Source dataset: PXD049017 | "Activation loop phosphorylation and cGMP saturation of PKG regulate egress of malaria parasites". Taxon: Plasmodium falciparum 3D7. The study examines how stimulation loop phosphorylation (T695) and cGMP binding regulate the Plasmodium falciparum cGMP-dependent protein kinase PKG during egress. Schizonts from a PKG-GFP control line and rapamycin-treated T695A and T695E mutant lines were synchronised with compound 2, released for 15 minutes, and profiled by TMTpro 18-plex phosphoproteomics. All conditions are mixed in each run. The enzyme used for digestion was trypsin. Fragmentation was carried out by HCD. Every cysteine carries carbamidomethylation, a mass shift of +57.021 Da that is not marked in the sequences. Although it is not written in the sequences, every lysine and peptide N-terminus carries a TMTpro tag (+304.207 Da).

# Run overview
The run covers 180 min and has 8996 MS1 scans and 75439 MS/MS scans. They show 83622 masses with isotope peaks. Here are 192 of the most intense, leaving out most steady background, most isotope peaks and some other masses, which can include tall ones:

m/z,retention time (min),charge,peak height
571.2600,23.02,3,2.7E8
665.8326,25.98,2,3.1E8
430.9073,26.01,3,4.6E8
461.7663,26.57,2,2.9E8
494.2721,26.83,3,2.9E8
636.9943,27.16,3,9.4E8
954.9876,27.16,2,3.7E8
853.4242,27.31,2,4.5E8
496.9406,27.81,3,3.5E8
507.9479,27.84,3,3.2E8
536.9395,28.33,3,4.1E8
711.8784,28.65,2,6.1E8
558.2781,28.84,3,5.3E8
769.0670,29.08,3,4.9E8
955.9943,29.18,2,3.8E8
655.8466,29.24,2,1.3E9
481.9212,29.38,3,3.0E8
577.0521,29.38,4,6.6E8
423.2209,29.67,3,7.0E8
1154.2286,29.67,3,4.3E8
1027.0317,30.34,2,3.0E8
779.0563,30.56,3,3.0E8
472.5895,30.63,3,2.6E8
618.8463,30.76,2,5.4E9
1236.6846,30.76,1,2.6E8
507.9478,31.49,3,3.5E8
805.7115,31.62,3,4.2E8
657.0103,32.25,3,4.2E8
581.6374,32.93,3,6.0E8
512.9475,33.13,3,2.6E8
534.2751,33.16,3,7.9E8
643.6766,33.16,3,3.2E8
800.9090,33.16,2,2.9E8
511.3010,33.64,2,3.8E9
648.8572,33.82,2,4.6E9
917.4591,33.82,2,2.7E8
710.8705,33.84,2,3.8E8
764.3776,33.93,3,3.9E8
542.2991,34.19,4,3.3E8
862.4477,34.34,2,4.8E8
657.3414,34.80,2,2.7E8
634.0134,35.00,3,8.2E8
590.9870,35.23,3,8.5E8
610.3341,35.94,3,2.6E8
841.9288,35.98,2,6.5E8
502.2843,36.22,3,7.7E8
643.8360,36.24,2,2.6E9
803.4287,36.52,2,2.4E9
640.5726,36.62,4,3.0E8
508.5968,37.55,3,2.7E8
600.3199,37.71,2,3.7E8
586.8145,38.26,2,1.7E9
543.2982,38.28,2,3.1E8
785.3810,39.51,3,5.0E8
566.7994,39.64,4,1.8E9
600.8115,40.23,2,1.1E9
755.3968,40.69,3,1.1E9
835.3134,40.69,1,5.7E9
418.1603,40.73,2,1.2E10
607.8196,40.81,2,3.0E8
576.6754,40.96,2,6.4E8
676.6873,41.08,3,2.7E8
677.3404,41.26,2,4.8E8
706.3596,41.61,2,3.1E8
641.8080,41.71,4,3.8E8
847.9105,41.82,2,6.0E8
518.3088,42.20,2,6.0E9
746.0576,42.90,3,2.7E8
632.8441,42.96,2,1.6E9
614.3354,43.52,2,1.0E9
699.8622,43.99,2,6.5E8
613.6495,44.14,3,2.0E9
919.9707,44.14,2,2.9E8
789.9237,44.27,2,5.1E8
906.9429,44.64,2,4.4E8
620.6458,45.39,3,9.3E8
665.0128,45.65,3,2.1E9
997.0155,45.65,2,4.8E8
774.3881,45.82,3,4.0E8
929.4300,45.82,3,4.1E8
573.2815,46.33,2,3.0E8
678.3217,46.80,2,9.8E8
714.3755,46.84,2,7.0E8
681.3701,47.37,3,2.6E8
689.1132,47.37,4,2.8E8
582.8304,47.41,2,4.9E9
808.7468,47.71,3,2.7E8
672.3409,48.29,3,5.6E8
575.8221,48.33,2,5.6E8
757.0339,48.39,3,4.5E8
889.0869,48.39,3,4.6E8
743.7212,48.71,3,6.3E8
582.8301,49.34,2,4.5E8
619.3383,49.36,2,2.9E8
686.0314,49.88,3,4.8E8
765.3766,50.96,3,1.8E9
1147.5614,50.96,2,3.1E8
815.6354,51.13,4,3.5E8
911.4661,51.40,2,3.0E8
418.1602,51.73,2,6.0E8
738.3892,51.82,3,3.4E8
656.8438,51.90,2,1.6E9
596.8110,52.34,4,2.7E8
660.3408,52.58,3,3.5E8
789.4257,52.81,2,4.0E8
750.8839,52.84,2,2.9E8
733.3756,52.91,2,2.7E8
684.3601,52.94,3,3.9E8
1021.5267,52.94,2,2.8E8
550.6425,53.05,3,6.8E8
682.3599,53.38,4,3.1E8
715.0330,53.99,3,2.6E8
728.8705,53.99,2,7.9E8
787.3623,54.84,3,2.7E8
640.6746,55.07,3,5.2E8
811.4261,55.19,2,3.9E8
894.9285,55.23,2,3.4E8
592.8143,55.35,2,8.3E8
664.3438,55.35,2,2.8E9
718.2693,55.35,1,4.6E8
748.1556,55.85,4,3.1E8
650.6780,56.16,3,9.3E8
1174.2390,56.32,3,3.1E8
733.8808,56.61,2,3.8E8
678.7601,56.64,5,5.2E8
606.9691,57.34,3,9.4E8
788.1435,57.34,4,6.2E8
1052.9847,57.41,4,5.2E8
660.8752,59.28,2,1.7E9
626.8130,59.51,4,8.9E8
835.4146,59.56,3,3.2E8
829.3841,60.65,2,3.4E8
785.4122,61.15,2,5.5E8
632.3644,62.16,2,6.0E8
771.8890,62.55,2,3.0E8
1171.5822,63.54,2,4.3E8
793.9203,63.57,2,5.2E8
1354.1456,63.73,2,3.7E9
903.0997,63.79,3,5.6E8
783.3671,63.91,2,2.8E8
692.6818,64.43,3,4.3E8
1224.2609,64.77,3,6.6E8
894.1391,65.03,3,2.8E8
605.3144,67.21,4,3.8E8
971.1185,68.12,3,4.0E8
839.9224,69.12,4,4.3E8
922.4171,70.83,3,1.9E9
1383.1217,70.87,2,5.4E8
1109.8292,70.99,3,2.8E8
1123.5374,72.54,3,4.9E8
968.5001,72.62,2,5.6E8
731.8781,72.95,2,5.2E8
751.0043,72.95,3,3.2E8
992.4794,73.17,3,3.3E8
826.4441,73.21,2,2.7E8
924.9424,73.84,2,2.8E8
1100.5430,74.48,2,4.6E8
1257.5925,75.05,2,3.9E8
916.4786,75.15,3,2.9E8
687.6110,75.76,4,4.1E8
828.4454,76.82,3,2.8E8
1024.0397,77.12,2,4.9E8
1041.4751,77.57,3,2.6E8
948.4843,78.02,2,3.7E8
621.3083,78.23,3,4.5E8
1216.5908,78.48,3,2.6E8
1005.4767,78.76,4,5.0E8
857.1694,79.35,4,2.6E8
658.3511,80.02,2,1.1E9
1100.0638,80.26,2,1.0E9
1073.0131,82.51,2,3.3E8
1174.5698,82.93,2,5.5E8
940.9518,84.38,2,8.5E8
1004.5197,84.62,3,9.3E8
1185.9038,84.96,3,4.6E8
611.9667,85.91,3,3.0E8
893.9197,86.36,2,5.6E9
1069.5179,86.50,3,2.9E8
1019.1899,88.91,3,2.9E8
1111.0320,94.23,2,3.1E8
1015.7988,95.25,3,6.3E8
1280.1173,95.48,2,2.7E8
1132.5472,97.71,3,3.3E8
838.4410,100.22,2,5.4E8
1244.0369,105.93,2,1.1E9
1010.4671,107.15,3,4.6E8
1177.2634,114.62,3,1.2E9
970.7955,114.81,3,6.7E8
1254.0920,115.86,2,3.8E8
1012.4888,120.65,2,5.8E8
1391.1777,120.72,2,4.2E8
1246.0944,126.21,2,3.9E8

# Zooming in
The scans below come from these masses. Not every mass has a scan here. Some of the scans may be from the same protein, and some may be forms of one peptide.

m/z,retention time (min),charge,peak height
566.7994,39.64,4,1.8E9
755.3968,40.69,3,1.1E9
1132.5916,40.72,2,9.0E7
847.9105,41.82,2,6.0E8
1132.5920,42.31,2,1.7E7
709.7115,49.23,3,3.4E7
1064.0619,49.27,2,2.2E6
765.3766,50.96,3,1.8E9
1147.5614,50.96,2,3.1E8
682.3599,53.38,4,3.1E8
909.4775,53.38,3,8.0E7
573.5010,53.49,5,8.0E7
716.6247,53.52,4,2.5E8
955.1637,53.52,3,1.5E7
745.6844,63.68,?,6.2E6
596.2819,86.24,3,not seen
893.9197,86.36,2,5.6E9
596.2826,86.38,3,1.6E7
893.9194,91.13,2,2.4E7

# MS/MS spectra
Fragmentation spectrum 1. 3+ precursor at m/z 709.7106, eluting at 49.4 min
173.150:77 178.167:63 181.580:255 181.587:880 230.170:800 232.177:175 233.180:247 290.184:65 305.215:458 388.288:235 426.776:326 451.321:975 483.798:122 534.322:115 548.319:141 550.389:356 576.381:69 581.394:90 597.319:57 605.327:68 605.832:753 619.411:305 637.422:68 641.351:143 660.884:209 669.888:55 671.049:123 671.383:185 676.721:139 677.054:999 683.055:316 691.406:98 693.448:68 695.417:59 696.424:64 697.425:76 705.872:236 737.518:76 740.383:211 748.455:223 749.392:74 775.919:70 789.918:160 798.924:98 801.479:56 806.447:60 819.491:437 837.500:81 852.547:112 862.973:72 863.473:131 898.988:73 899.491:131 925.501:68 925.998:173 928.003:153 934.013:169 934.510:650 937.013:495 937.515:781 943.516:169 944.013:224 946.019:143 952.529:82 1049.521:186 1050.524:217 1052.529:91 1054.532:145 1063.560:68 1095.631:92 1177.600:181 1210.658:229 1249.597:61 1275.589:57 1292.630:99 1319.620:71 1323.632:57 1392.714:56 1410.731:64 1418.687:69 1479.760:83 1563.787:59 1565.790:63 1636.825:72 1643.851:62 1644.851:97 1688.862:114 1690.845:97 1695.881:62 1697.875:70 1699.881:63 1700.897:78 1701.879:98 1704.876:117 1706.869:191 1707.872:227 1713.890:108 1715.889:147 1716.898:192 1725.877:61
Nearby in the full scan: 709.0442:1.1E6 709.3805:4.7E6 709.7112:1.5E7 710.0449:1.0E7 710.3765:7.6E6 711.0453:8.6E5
Matches:
1) KDNEDAES(+79.97)VK (0.99)
Peak annotations: 451.321 y1; 550.389 y2; 1275.589 y8; 737.518 b1; 852.547 b2; 426.776 b2^2+; 483.798 b3^2+; 1095.631 b4; 548.319 b4^2+; 1210.658 b5; 605.832 b5^2+; 641.351 b6^2+; 1410.731 b7; 705.872 b7^2+; 619.411 y3-H3PO4; 748.455 y4-H3PO4; 819.491 y5-H3PO4; 934.510 y6-H3PO4; 1063.560 y7-H3PO4; 1177.600 y8-H3PO4; 1292.630 y9-H3PO4; 597.319 b5-NH3^2+; 1479.760 b8-H3PO4; 740.383 b8-H3PO4^2+; 789.918 b9-H3PO4^2+; 677.054 p-H3PO4^3+; 305.215 intact tag

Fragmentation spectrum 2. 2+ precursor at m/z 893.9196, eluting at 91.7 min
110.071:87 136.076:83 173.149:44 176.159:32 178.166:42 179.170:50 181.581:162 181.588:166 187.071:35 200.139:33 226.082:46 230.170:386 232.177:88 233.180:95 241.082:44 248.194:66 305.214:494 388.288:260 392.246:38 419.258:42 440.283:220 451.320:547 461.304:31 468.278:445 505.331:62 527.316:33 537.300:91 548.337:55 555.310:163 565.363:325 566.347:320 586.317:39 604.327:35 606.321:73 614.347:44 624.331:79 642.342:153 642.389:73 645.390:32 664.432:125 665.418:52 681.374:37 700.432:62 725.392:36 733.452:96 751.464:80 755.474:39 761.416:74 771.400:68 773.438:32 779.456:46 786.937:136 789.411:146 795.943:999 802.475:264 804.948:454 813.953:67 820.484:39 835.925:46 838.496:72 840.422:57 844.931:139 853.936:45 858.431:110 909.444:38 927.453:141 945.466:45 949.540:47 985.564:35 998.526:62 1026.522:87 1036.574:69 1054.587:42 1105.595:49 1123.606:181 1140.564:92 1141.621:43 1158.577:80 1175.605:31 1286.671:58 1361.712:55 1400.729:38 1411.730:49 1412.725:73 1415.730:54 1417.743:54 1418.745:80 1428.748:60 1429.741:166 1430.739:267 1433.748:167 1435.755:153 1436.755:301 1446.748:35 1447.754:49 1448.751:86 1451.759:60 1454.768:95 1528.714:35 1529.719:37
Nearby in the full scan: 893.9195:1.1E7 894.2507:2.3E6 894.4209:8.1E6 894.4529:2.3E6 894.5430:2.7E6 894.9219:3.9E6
Matches:
1) YSSFS(+79.97)S(+79.97)VNK (0.95)
Peak annotations: 451.320 y1; 565.363 y2; 664.432 y3; 468.278 b1; 555.310 b2; 642.342 b3; 789.411 b4; 548.337 y2-NH3; 733.452 y4-H3PO4; 537.300 b2-H2O; 624.331 b3-H2O; 771.400 b4-H2O; 858.431 b5-H3PO4; 440.283 a1; 527.316 a2; 614.347 a3; 761.416 a4; 844.931 p-H3PO4^2+; 136.076 immonium Y; 305.214 intact tag

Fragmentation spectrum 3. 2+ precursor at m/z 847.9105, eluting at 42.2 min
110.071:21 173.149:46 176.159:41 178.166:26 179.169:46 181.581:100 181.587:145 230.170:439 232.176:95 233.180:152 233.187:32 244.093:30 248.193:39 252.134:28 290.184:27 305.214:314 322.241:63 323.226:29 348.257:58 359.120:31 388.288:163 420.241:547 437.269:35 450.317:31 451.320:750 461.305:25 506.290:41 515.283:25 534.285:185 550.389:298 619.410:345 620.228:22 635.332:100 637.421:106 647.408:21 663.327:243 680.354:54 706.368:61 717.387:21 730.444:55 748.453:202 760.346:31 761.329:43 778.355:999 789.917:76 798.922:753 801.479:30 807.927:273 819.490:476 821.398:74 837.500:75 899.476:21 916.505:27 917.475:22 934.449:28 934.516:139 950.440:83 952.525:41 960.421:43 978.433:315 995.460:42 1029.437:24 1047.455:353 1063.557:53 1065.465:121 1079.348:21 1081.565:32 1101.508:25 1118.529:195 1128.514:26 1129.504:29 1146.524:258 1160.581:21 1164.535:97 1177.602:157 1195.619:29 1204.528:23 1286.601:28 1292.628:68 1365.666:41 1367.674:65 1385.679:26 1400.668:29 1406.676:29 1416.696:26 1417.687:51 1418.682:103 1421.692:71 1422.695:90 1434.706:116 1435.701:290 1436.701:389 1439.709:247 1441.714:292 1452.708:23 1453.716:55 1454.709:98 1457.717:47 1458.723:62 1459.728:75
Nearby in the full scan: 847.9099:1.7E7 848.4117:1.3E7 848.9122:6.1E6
Compared with scan 1, this peptide measures about 432.30 Da lighter. Shared peaks include that scan's y1 and y2. Shifted by that mass: that scan's b2 to 420.241 (b1 here), b4 to 663.327 (b3 here), b5 to 778.355 (b4 here), b7 to 978.433 (b6 here).
Matches:
1) DNEDAES(+79.97)VK (0.99)
Peak annotations: 451.320 y1; 550.389 y2; 717.387 y3; 917.475 y5; 420.241 b1; 534.285 b2; 663.327 b3; 778.355 b4; 978.433 b6; 619.410 y3-H3PO4; 748.453 y4-H3PO4; 819.490 y5-H3PO4; 934.516 y6-H3PO4; 1063.557 y7-H3PO4; 1177.602 y8-H3PO4; 760.346 b4-H2O; 761.329 b4-NH3; 960.421 b6-H2O; 1047.455 b7-H3PO4; 1146.524 b8-H3PO4; 506.290 a2; 635.332 a3; 950.440 a6; 798.922 p-H3PO4^2+; 244.093 int. NE; 359.120 int. NED; 305.214 intact tag

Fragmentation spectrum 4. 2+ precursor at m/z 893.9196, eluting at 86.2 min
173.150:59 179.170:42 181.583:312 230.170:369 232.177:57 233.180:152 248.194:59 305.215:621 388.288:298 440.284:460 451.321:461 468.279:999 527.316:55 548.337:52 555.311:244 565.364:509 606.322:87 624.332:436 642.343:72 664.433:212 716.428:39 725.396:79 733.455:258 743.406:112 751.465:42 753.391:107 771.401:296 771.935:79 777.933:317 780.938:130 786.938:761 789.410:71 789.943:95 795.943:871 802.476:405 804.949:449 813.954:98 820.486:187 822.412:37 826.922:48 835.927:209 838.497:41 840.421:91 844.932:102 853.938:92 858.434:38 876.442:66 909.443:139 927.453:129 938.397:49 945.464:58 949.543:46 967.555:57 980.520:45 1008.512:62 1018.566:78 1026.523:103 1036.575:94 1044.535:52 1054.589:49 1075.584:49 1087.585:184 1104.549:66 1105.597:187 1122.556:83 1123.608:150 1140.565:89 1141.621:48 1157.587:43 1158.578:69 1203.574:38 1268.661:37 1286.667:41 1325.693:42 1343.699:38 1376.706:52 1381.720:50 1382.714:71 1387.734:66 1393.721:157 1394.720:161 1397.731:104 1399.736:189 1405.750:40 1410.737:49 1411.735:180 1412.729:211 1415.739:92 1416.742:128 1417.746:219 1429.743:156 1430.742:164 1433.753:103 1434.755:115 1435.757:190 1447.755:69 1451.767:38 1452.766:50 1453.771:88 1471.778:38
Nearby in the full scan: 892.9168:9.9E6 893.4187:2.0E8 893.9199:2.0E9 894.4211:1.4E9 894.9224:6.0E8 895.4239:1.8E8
The same precursor as scan 2, but 6 min earlier. A modification may sit on another residue here, which would move the fragments between the two sites. Recurring here: that scan's b1, b2, y1, y2 and y3.
Matches:
1) YSS(+79.97)FSS(+79.97)VNK (0.50)
2) YSS(+79.97)FS(+79.97)SVNK (0.40)
The doubt is over which residue is modified.
Peak annotations under the best match: 451.321 y1; 565.364 y2; 664.433 y3; 468.279 b1; 555.311 b2; 548.337 y2-NH3; 733.455 y4-H3PO4; 820.486 y5-H3PO4; 967.555 y6-H3PO4; 624.332 b3-H3PO4; 771.401 b4-H3PO4; 858.434 b5-H3PO4; 938.397 b5-H2O; 440.284 a1; 527.316 a2; 844.932 p-H3PO4^2+; 305.215 intact tag

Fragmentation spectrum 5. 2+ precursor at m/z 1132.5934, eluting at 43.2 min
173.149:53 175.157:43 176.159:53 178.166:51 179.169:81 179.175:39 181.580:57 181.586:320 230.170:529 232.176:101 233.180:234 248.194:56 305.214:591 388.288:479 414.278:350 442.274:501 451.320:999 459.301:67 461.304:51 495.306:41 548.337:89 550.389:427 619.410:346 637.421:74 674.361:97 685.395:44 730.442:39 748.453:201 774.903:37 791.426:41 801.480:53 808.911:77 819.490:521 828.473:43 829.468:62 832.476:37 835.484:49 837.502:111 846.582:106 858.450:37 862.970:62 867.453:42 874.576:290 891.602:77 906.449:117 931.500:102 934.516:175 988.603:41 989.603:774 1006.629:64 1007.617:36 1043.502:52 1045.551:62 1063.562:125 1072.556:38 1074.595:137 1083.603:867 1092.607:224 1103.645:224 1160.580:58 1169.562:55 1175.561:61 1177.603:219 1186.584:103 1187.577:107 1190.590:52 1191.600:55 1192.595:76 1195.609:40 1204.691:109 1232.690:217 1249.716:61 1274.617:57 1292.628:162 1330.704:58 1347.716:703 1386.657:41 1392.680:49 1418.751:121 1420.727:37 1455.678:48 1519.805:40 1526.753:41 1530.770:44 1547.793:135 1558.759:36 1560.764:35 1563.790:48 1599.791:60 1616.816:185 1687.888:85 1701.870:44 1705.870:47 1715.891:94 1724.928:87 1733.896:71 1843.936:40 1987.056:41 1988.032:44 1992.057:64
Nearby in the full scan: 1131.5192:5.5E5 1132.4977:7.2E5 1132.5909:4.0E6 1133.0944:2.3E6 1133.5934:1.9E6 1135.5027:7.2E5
Against scan 1, the neutral mass is about 137.06 Da heavier. Shared peaks include that scan's y1 and y2. Shifted by that mass, divided by the ion's charge: scan 1's b1 to 874.576 (b2 here), b2 to 989.603 (b3 here), b4 to 1232.690 (b5 here), b5 to 1347.716 (b6 here), b5^2+ to 674.361 (b6^2+ here).
Matches:
1) HKDNEDAES(+79.97)VK (0.99)
Peak annotations: 451.320 y1; 550.389 y2; 442.274 b1; 874.576 b2; 989.603 b3; 1103.645 b4; 1232.690 b5; 1347.716 b6; 674.361 b6^2+; 1418.751 b7; 1547.793 b8; 619.410 y3-H3PO4; 748.453 y4-H3PO4; 819.490 y5-H3PO4; 934.516 y6-H3PO4; 1063.562 y7-H3PO4; 1177.603 y8-H3PO4; 1292.628 y9-H3PO4; 1724.928 y10-H3PO4; 862.970 y10-H3PO4^2+; 1530.770 b8-NH3; 1616.816 b9-H3PO4; 808.911 b9-H3PO4^2+; 1715.891 b10-H3PO4; 858.450 b10-H3PO4^2+; 414.278 a1; 846.582 a2; 1204.691 a5; 1519.805 a8; 1083.603 p-H3PO4^2+; 548.337 int. KD; 791.426 int. KDNE; 305.214 intact tag

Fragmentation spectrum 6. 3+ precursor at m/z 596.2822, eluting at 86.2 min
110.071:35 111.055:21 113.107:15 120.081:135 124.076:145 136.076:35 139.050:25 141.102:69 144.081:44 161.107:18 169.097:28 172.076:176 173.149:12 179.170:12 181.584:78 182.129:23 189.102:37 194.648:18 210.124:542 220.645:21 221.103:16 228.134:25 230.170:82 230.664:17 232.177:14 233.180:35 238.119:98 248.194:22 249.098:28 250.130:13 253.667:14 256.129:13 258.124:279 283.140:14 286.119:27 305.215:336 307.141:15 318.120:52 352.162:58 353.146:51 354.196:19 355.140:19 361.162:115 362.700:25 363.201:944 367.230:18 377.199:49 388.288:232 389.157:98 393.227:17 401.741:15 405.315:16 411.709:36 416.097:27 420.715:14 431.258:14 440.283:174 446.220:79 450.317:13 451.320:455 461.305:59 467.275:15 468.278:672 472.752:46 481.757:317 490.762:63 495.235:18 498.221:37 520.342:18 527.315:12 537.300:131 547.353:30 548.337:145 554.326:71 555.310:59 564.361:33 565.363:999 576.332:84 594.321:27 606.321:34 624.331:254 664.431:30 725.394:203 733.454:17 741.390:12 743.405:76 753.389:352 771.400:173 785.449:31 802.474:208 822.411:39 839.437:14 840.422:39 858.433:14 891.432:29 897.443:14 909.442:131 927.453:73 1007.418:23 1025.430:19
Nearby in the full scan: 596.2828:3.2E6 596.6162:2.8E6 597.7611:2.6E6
The same neutral mass as scan 2, in a different charge state, but 6 min earlier. A modification may sit on another residue here, which would move the fragments between the two sites. Shared peaks include scan 2's b1, b2, y1, y2 and y3.
Matches:
1) YSS(+79.97)FSS(+79.97)VNK (0.80)
2) YSSFS(+79.97)S(+79.97)VNK (0.15)
The doubt is over which residue is modified.
Peak annotations under the best match: 451.320 y1; 565.363 y2; 664.431 y3; 468.278 b1; 555.310 b2; 547.353 y2-H2O; 548.337 y2-NH3; 733.454 y4-H3PO4; 367.230 y4-H3PO4^2+; 537.300 b2-H2O; 624.331 b3-H3PO4; 771.400 b4-H3PO4; 858.433 b5-H3PO4; 1025.430 b6-H3PO4; 440.283 a1; 527.315 a2; 120.081 immonium F; 136.076 immonium Y; 305.215 intact tag

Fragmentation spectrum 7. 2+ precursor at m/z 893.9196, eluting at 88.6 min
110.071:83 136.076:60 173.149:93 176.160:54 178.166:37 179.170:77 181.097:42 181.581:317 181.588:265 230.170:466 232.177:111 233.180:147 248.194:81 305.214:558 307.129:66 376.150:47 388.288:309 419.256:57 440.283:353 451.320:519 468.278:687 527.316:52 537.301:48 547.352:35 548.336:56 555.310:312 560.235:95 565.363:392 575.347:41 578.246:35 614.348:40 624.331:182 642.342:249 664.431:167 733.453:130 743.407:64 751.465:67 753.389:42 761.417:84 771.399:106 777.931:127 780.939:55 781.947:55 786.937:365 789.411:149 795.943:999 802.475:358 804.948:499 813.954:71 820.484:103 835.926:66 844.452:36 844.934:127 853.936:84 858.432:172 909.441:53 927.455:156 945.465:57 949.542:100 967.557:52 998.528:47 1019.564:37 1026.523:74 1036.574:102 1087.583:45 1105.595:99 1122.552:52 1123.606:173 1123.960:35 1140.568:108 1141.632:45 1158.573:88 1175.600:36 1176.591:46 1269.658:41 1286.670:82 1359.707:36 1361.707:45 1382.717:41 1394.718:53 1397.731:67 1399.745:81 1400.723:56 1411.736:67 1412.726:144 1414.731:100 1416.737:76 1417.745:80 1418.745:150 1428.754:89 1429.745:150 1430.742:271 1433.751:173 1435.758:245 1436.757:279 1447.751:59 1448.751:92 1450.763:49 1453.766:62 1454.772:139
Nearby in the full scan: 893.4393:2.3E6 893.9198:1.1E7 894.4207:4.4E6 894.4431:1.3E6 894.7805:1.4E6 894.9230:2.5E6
Same precursor as scan 2, but 3 min earlier. Recurring here: that scan's b1, b2, b3, b4, y1, y2 and y3.
Matches:
1) YSSFS(+79.97)S(+79.97)VNK (0.70)
2) YSS(+79.97)FSS(+79.97)VNK (0.25)
The doubt is over which residue is modified.
Peak annotations under the best match: 451.320 y1; 565.363 y2; 664.431 y3; 468.278 b1; 555.310 b2; 642.342 b3; 789.411 b4; 547.352 y2-H2O; 548.336 y2-NH3; 733.453 y4-H3PO4; 537.301 b2-H2O; 624.331 b3-H2O; 771.399 b4-H2O; 858.432 b5-H3PO4; 440.283 a1; 527.316 a2; 614.348 a3; 761.417 a4; 844.934 p-H3PO4^2+; 136.076 immonium Y; 305.214 intact tag

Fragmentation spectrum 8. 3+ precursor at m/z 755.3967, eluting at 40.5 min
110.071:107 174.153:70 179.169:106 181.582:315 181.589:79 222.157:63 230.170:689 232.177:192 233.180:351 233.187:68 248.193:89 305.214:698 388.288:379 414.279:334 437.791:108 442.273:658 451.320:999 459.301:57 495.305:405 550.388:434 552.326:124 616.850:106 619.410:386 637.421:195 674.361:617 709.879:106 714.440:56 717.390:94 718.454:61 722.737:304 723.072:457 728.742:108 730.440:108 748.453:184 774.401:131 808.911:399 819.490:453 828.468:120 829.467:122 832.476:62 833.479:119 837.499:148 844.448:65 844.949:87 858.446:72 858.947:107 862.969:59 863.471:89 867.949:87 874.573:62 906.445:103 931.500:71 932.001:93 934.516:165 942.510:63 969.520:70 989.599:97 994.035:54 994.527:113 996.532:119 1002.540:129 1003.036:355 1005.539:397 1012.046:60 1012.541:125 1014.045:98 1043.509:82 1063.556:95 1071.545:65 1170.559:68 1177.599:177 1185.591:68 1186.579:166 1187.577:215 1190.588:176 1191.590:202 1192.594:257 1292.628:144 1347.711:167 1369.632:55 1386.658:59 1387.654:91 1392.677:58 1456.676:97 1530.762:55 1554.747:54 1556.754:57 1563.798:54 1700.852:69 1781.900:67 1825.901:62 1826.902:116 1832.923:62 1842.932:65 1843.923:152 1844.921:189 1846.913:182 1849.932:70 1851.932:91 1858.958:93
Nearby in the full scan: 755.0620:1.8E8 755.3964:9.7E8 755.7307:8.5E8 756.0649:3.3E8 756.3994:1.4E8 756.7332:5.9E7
The same neutral mass as scan 5, in a different charge state, but 3 min earlier. The peaks in common include that scan's b1, b2, b3, b6, b6^2+, y1 and y2.
Matches:
1) HKDNEDAES(+79.97)VK (0.99)
Peak annotations: 451.320 y1; 550.388 y2; 717.390 y3; 442.273 b1; 874.573 b2; 437.791 b2^2+; 989.599 b3; 495.305 b3^2+; 552.326 b4^2+; 616.850 b5^2+; 1347.711 b6; 674.361 b6^2+; 709.879 b7^2+; 774.401 b8^2+; 619.410 y3-H3PO4; 748.453 y4-H3PO4; 819.490 y5-H3PO4; 934.516 y6-H3PO4; 1063.556 y7-H3PO4; 1177.599 y8-H3PO4; 1292.628 y9-H3PO4; 862.969 y10-H3PO4^2+; 1530.762 b8-NH3; 808.911 b9-H3PO4^2+; 858.446 b10-H3PO4^2+; 414.279 a1; 722.737 p-H3PO4^3+; 110.071 immonium H; 305.214 intact tag; 723.072 p-H3PO4^3+ isotope; 858.947 b10-H3PO4^2+ isotope; 863.471 y10-H3PO4^2+ isotope

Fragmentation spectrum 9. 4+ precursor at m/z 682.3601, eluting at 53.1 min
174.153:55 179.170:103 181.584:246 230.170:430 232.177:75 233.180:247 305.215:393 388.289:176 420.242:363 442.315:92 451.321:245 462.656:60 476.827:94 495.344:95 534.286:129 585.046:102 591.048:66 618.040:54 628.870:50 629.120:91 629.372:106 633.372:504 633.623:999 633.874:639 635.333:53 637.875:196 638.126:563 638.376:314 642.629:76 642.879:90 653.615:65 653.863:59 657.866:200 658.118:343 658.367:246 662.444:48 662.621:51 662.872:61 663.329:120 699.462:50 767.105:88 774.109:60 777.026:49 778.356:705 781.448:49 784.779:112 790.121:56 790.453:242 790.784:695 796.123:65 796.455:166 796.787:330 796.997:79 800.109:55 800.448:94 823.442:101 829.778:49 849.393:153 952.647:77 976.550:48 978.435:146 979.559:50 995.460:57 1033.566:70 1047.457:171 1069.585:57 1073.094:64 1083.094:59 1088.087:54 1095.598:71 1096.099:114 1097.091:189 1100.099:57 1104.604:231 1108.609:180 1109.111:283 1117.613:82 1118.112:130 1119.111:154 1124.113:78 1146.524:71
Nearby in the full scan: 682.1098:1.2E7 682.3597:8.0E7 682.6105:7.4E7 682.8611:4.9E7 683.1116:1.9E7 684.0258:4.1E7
Compared with scan 3, this peptide measures about 1031.60 Da heavier. The peaks in common include scan 3's b1, b2, b3, b4, b6 and y1.
Matches:
1) DNEDAES(+79.97)VKS(+79.97)KK (0.99)
Peak annotations: 451.321 y1; 442.315 y2^2+; 420.242 b1; 534.286 b2; 663.329 b3; 778.356 b4; 849.393 b5; 978.435 b6; 952.647 y3-H3PO4; 476.827 y3-H3PO4^2+; 1047.457 b7-H3PO4; 1146.524 b8-H3PO4; 635.333 a3; 657.866 p-H3PO4^4+; 305.215 intact tag; 658.118 p-H3PO4^4+ isotope; 658.367 p-H3PO4^4+ 2nd isotope

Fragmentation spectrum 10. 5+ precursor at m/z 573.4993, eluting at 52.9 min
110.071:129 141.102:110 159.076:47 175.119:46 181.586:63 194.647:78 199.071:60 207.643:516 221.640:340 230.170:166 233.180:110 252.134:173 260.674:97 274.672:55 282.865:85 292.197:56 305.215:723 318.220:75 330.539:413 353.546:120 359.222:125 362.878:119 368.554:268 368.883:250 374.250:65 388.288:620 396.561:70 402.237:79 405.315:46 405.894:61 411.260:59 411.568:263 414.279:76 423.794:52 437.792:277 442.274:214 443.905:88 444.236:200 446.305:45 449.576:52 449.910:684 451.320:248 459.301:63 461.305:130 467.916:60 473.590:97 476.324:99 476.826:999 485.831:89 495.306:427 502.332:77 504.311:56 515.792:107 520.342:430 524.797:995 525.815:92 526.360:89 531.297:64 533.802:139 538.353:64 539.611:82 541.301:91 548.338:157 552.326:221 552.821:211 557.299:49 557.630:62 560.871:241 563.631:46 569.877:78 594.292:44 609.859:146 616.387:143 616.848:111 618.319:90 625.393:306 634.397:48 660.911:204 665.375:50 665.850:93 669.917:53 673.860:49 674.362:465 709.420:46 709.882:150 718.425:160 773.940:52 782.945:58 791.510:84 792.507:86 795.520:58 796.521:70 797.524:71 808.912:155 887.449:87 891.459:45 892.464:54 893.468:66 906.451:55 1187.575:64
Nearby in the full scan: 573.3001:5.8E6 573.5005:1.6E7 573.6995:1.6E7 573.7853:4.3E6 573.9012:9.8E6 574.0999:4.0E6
Against scan 5, this peptide measures about 599.29 Da heavier. The peaks in common include scan 5's b1, b6^2+ and y1.
Matches:
1) HKDNEDAES(+79.97)VKS(+79.97)K (0.99)
Peak annotations: 451.320 y1; 618.319 y2; 525.815 y3^2+; 442.274 b1; 221.640 b1^2+; 437.792 b2^2+; 292.197 b2^3+; 495.306 b3^2+; 330.539 b3^3+; 552.326 b4^2+; 368.554 b4^3+; 616.848 b5^2+; 411.568 b5^3+; 674.362 b6^2+; 449.910 b6^3+; 709.882 b7^2+; 473.590 b7^3+; 520.342 y2-H3PO4; 260.674 y2-H3PO4^2+; 476.826 y3-H3PO4^2+; 526.360 y4-H3PO4^2+; 609.859 y5-H3PO4^2+; 665.850 b6-NH3^2+; 808.912 b9-H3PO4^2+; 414.279 a1; 548.338 int. KD; 110.071 immonium H; 305.215 intact tag

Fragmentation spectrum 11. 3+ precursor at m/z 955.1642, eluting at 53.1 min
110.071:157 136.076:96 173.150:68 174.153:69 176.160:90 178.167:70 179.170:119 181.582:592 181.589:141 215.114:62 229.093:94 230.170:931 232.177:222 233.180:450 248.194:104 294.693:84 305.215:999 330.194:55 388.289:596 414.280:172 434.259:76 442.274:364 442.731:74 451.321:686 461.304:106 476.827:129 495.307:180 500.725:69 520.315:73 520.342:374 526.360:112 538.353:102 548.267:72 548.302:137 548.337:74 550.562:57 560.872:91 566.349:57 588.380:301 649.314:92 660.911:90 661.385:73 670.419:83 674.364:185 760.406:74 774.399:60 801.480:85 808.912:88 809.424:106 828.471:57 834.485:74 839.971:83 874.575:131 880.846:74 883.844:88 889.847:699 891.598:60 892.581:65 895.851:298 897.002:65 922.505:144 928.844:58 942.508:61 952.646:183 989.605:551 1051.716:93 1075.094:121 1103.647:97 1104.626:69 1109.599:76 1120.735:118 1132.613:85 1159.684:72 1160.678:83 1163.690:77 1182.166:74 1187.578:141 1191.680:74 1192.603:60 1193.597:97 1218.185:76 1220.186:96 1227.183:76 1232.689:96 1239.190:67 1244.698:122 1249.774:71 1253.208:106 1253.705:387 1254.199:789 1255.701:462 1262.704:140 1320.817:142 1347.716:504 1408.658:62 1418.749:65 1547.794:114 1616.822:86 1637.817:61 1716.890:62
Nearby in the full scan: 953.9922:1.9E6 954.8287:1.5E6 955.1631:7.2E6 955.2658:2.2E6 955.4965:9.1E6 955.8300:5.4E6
Same neutral mass as scan 10, at another charge and at about the same time. Shared peaks include scan 10's b1, b3^2+, b6^2+ and y1.
Matches:
1) HKDNEDAES(+79.97)VKS(+79.97)K (0.99)
Peak annotations: 451.321 y1; 442.274 b1; 874.575 b2; 989.605 b3; 495.307 b3^2+; 1103.647 b4; 1232.689 b5; 1347.716 b6; 674.364 b6^2+; 1418.749 b7; 1547.794 b8; 774.399 b8^2+; 520.342 y2-H3PO4; 952.646 y3-H3PO4; 476.827 y3-H3PO4^2+; 1051.716 y4-H3PO4; 526.360 y4-H3PO4^2+; 566.349 y4-H2O^2+; 1616.822 b9-H3PO4; 808.912 b9-H3PO4^2+; 414.280 a1; 922.505 p-H3PO4^3+; 110.071 immonium H; 305.215 intact tag

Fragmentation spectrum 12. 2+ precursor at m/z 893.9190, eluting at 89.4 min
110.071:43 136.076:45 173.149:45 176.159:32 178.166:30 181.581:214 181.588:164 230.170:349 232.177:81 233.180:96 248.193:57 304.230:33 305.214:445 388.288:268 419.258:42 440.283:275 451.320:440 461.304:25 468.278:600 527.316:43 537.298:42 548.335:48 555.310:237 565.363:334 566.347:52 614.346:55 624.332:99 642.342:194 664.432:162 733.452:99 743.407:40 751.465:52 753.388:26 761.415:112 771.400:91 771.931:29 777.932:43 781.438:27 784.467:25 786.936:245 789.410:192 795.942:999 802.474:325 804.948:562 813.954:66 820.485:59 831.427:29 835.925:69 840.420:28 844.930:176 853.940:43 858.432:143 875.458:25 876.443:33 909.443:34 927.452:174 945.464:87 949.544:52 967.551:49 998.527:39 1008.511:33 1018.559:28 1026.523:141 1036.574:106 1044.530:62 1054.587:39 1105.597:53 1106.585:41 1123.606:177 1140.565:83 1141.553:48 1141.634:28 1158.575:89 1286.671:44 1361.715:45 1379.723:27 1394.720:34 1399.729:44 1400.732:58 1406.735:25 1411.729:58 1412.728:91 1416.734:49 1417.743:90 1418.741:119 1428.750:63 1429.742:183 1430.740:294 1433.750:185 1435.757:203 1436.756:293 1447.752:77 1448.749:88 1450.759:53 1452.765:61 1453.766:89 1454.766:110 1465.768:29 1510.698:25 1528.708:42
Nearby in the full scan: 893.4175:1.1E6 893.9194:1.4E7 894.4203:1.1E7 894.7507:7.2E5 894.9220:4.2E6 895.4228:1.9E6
Matches:
1) YSSFS(+79.97)S(+79.97)VNK (0.45)
2) YSS(+79.97)FSS(+79.97)VNK (0.45)
The doubt is over which residue is modified.
Peak annotations under the best match: 451.320 y1; 565.363 y2; 664.432 y3; 831.427 y4; 468.278 b1; 555.310 b2; 642.342 b3; 789.410 b4; 548.335 y2-NH3; 733.452 y4-H3PO4; 537.298 b2-H2O; 624.332 b3-H2O; 771.400 b4-H2O; 858.432 b5-H3PO4; 440.283 a1; 527.316 a2; 614.346 a3; 761.415 a4; 844.930 p-H3PO4^2+; 136.076 immonium Y; 305.214 intact tag

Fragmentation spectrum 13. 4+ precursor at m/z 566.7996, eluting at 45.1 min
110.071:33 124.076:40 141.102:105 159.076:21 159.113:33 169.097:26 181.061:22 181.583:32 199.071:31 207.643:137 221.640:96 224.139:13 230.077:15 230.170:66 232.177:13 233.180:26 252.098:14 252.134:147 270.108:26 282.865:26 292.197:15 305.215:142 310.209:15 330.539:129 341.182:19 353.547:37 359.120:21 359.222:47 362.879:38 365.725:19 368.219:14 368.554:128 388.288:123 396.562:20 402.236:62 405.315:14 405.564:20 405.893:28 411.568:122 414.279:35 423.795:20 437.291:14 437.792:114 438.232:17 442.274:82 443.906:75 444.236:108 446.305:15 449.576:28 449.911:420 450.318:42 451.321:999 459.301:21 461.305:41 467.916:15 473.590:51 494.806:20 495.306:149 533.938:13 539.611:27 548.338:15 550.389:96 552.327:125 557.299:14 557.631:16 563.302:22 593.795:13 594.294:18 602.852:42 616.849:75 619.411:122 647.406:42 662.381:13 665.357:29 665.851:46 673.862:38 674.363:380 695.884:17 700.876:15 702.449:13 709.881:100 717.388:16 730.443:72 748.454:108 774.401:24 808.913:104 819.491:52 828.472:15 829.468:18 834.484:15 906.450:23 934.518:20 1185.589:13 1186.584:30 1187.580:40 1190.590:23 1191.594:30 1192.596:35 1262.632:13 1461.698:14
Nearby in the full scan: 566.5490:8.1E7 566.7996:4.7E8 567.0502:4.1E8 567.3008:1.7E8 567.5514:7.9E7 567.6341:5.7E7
Same neutral mass as scan 8, at another charge, but 5 min later. Shared peaks include that scan's b4^2+, b5^2+, b6^2+, b7^2+, b8^2+, y1, y2 and y3.
Matches:
1) HKDNEDAES(+79.97)VK (0.99)
Peak annotations: 451.321 y1; 550.389 y2; 717.388 y3; 442.274 b1; 221.640 b1^2+; 437.792 b2^2+; 292.197 b2^3+; 495.306 b3^2+; 330.539 b3^3+; 552.327 b4^2+; 368.554 b4^3+; 616.849 b5^2+; 411.568 b5^3+; 674.363 b6^2+; 449.911 b6^3+; 709.881 b7^2+; 473.590 b7^3+; 774.401 b8^2+; 619.411 y3-H3PO4; 310.209 y3-H3PO4^2+; 748.454 y4-H3PO4; 819.491 y5-H3PO4; 934.518 y6-H3PO4; 665.357 b6-H2O^2+; 665.851 b6-NH3^2+; 700.876 b7-H2O^2+; 808.913 b9-H3PO4^2+; 414.279 a1; 230.077 int. DN; 359.120 int. DNE; 548.338 int. KD; 662.381 int. KDN; 110.071 immonium H; 305.215 intact tag

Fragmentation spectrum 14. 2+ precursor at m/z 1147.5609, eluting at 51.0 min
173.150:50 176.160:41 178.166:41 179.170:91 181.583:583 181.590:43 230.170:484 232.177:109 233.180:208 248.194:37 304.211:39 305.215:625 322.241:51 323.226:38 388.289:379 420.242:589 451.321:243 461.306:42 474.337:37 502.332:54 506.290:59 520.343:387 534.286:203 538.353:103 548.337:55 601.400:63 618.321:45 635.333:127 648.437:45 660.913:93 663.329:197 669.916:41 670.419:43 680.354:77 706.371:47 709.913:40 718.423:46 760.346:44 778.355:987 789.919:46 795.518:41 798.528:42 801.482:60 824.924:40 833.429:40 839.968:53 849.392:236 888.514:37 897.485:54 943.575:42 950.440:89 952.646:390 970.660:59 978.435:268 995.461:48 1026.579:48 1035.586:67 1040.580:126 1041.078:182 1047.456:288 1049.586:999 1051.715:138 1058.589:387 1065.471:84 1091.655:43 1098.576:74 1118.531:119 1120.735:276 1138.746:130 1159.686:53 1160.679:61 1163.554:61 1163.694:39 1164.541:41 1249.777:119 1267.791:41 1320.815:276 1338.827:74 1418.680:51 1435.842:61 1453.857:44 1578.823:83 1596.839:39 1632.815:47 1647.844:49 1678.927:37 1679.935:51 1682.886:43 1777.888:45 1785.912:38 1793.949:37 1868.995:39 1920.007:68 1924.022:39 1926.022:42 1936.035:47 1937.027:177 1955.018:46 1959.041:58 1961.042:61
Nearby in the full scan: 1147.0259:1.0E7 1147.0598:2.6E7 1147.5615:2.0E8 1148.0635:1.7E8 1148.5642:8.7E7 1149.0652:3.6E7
Against scan 9, the neutral mass is about 432.30 Da lighter. Recurring here: that scan's b1, b2, b3, b4, b5, b6 and y1.
Matches:
1) DNEDAES(+79.97)VKS(+79.97)K (0.99)
Peak annotations: 451.321 y1; 618.321 y2; 420.242 b1; 534.286 b2; 663.329 b3; 778.355 b4; 849.392 b5; 978.435 b6; 520.343 y2-H3PO4; 952.646 y3-H3PO4; 1051.715 y4-H3PO4; 760.346 b4-H2O; 1047.456 b7-H3PO4; 1578.823 b9-H3PO4; 789.919 b9-H3PO4^2+; 506.290 a2; 635.333 a3; 950.440 a6; 1098.576 p-H3PO4^2+; 305.215 intact tag

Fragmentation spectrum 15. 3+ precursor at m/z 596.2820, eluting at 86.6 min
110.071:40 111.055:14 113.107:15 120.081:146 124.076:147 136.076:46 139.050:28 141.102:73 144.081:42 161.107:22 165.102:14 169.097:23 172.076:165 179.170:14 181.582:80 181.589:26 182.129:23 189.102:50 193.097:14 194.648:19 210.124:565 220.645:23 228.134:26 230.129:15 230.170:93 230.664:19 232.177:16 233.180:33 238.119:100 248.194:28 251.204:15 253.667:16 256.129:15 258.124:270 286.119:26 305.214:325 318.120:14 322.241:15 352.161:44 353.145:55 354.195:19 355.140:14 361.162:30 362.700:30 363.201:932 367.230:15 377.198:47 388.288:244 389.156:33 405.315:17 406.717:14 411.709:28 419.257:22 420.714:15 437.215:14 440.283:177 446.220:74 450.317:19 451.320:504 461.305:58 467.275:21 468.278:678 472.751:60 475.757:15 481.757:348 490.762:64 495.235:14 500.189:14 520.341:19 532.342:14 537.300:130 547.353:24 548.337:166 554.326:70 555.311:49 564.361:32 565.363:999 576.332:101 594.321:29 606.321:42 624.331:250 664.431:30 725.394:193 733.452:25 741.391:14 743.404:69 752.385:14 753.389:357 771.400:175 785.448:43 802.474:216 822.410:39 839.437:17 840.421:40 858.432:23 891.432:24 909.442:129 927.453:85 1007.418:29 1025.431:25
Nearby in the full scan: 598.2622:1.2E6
Same neutral mass as scan 2, in a different charge state, but 5 min earlier. A modification may sit on another residue here, which would move the fragments between the two sites. Shared peaks include that scan's b1, b2, y1, y2 and y3.
Matches:
1) YSS(+79.97)FSS(+79.97)VNK (0.80)
2) YSSFS(+79.97)S(+79.97)VNK (0.15)
The doubt is over which residue is modified.
Peak annotations under the best match: 451.320 y1; 565.363 y2; 664.431 y3; 468.278 b1; 555.311 b2; 547.353 y2-H2O; 548.337 y2-NH3; 733.452 y4-H3PO4; 367.230 y4-H3PO4^2+; 537.300 b2-H2O; 624.331 b3-H3PO4; 771.400 b4-H3PO4; 858.432 b5-H3PO4; 1025.431 b6-H3PO4; 440.283 a1; 120.081 immonium F; 136.076 immonium Y; 305.214 intact tag

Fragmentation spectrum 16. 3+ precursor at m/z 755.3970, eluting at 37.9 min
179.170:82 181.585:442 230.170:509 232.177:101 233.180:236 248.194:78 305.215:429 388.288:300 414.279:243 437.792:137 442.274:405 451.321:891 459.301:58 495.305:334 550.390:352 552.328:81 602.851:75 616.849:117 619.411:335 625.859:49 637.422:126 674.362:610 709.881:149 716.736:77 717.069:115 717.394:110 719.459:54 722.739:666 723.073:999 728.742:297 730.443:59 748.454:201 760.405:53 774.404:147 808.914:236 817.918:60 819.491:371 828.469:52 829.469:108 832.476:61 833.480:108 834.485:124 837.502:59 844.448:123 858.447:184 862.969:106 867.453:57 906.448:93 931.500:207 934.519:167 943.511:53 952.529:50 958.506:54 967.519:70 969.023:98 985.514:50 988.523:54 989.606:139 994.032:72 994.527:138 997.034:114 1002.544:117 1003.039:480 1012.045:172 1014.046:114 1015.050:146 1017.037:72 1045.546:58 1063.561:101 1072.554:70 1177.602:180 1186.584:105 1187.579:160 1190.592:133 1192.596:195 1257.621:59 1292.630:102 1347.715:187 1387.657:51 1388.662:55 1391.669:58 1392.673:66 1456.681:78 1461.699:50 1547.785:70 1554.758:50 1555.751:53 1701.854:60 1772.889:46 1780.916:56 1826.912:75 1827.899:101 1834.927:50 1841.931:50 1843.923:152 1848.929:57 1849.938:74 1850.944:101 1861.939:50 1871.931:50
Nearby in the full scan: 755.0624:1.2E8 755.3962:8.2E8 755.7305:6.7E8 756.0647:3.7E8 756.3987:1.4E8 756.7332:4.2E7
Same neutral mass as scan 13, in a different charge state, but 7 min earlier. The peaks in common include that scan's b4^2+, b5^2+, b6^2+, b7^2+, b8^2+, y1, y2 and y3.
Matches:
1) HKDNEDAES(+79.97)VK (0.99)
Peak annotations: 451.321 y1; 550.390 y2; 717.394 y3; 442.274 b1; 437.792 b2^2+; 989.606 b3; 495.305 b3^2+; 552.328 b4^2+; 616.849 b5^2+; 1347.715 b6; 674.362 b6^2+; 709.881 b7^2+; 1547.785 b8; 774.404 b8^2+; 619.411 y3-H3PO4; 748.454 y4-H3PO4; 819.491 y5-H3PO4; 934.519 y6-H3PO4; 1063.561 y7-H3PO4; 1177.602 y8-H3PO4; 1292.630 y9-H3PO4; 862.969 y10-H3PO4^2+; 808.914 b9-H3PO4^2+; 858.447 b10-H3PO4^2+; 414.279 a1; 722.739 p-H3PO4^3+; 305.215 intact tag; 723.073 p-H3PO4^3+ isotope

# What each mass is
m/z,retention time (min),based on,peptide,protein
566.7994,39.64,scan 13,HKDNEDAES(+79.97)VK,Knob-associated histidine-rich protein (Q9TY99)
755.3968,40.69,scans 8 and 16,HKDNEDAES(+79.97)VK,Knob-associated histidine-rich protein (Q9TY99)
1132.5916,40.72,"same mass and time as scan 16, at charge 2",HKDNEDAES(+79.97)VK,Knob-associated histidine-rich protein (Q9TY99)
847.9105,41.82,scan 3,DNEDAES(+79.97)VK,Knob-associated histidine-rich protein (Q9TY99)
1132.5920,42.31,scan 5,HKDNEDAES(+79.97)VK,Knob-associated histidine-rich protein (Q9TY99)
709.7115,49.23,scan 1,KDNEDAES(+79.97)VK,Knob-associated histidine-rich protein (Q9TY99)
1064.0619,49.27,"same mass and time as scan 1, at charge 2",KDNEDAES(+79.97)VK,Knob-associated histidine-rich protein (Q9TY99)
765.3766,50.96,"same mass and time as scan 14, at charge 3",DNEDAES(+79.97)VKS(+79.97)K,Knob-associated histidine-rich protein (Q9TY99)
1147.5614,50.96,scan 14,DNEDAES(+79.97)VKS(+79.97)K,Knob-associated histidine-rich protein (Q9TY99)
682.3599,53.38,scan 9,DNEDAES(+79.97)VKS(+79.97)KK,Knob-associated histidine-rich protein (Q9TY99)
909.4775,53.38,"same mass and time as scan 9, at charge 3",DNEDAES(+79.97)VKS(+79.97)KK,Knob-associated histidine-rich protein (Q9TY99)
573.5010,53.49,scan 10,HKDNEDAES(+79.97)VKS(+79.97)K,Knob-associated histidine-rich protein (Q9TY99)
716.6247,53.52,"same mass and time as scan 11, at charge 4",HKDNEDAES(+79.97)VKS(+79.97)K,Knob-associated histidine-rich protein (Q9TY99)
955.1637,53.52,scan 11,HKDNEDAES(+79.97)VKS(+79.97)K,Knob-associated histidine-rich protein (Q9TY99)
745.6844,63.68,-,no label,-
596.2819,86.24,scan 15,YSS(+79.97)FSS(+79.97)VNK (site uncertain),Knob-associated histidine-rich protein (Q9TY99)
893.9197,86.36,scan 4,YSS(+79.97)FSS(+79.97)VNK (site uncertain),Knob-associated histidine-rich protein (Q9TY99)
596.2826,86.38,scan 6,YSS(+79.97)FSS(+79.97)VNK (site uncertain),Knob-associated histidine-rich protein (Q9TY99)
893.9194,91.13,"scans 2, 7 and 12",YSSFS(+79.97)S(+79.97)VNK,Knob-associated histidine-rich protein (Q9TY99)

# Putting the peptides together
- Scans 1, 2, 3, 4, 5, 6, 7, 8, 9, 10, 11, 12, 13, 14, 15 and 16: 7 peptides of Knob-associated histidine-rich protein (PF3D7_0202000, Q9TY99). These scans cover residues 343-351 and 395-408 of its 654 residues.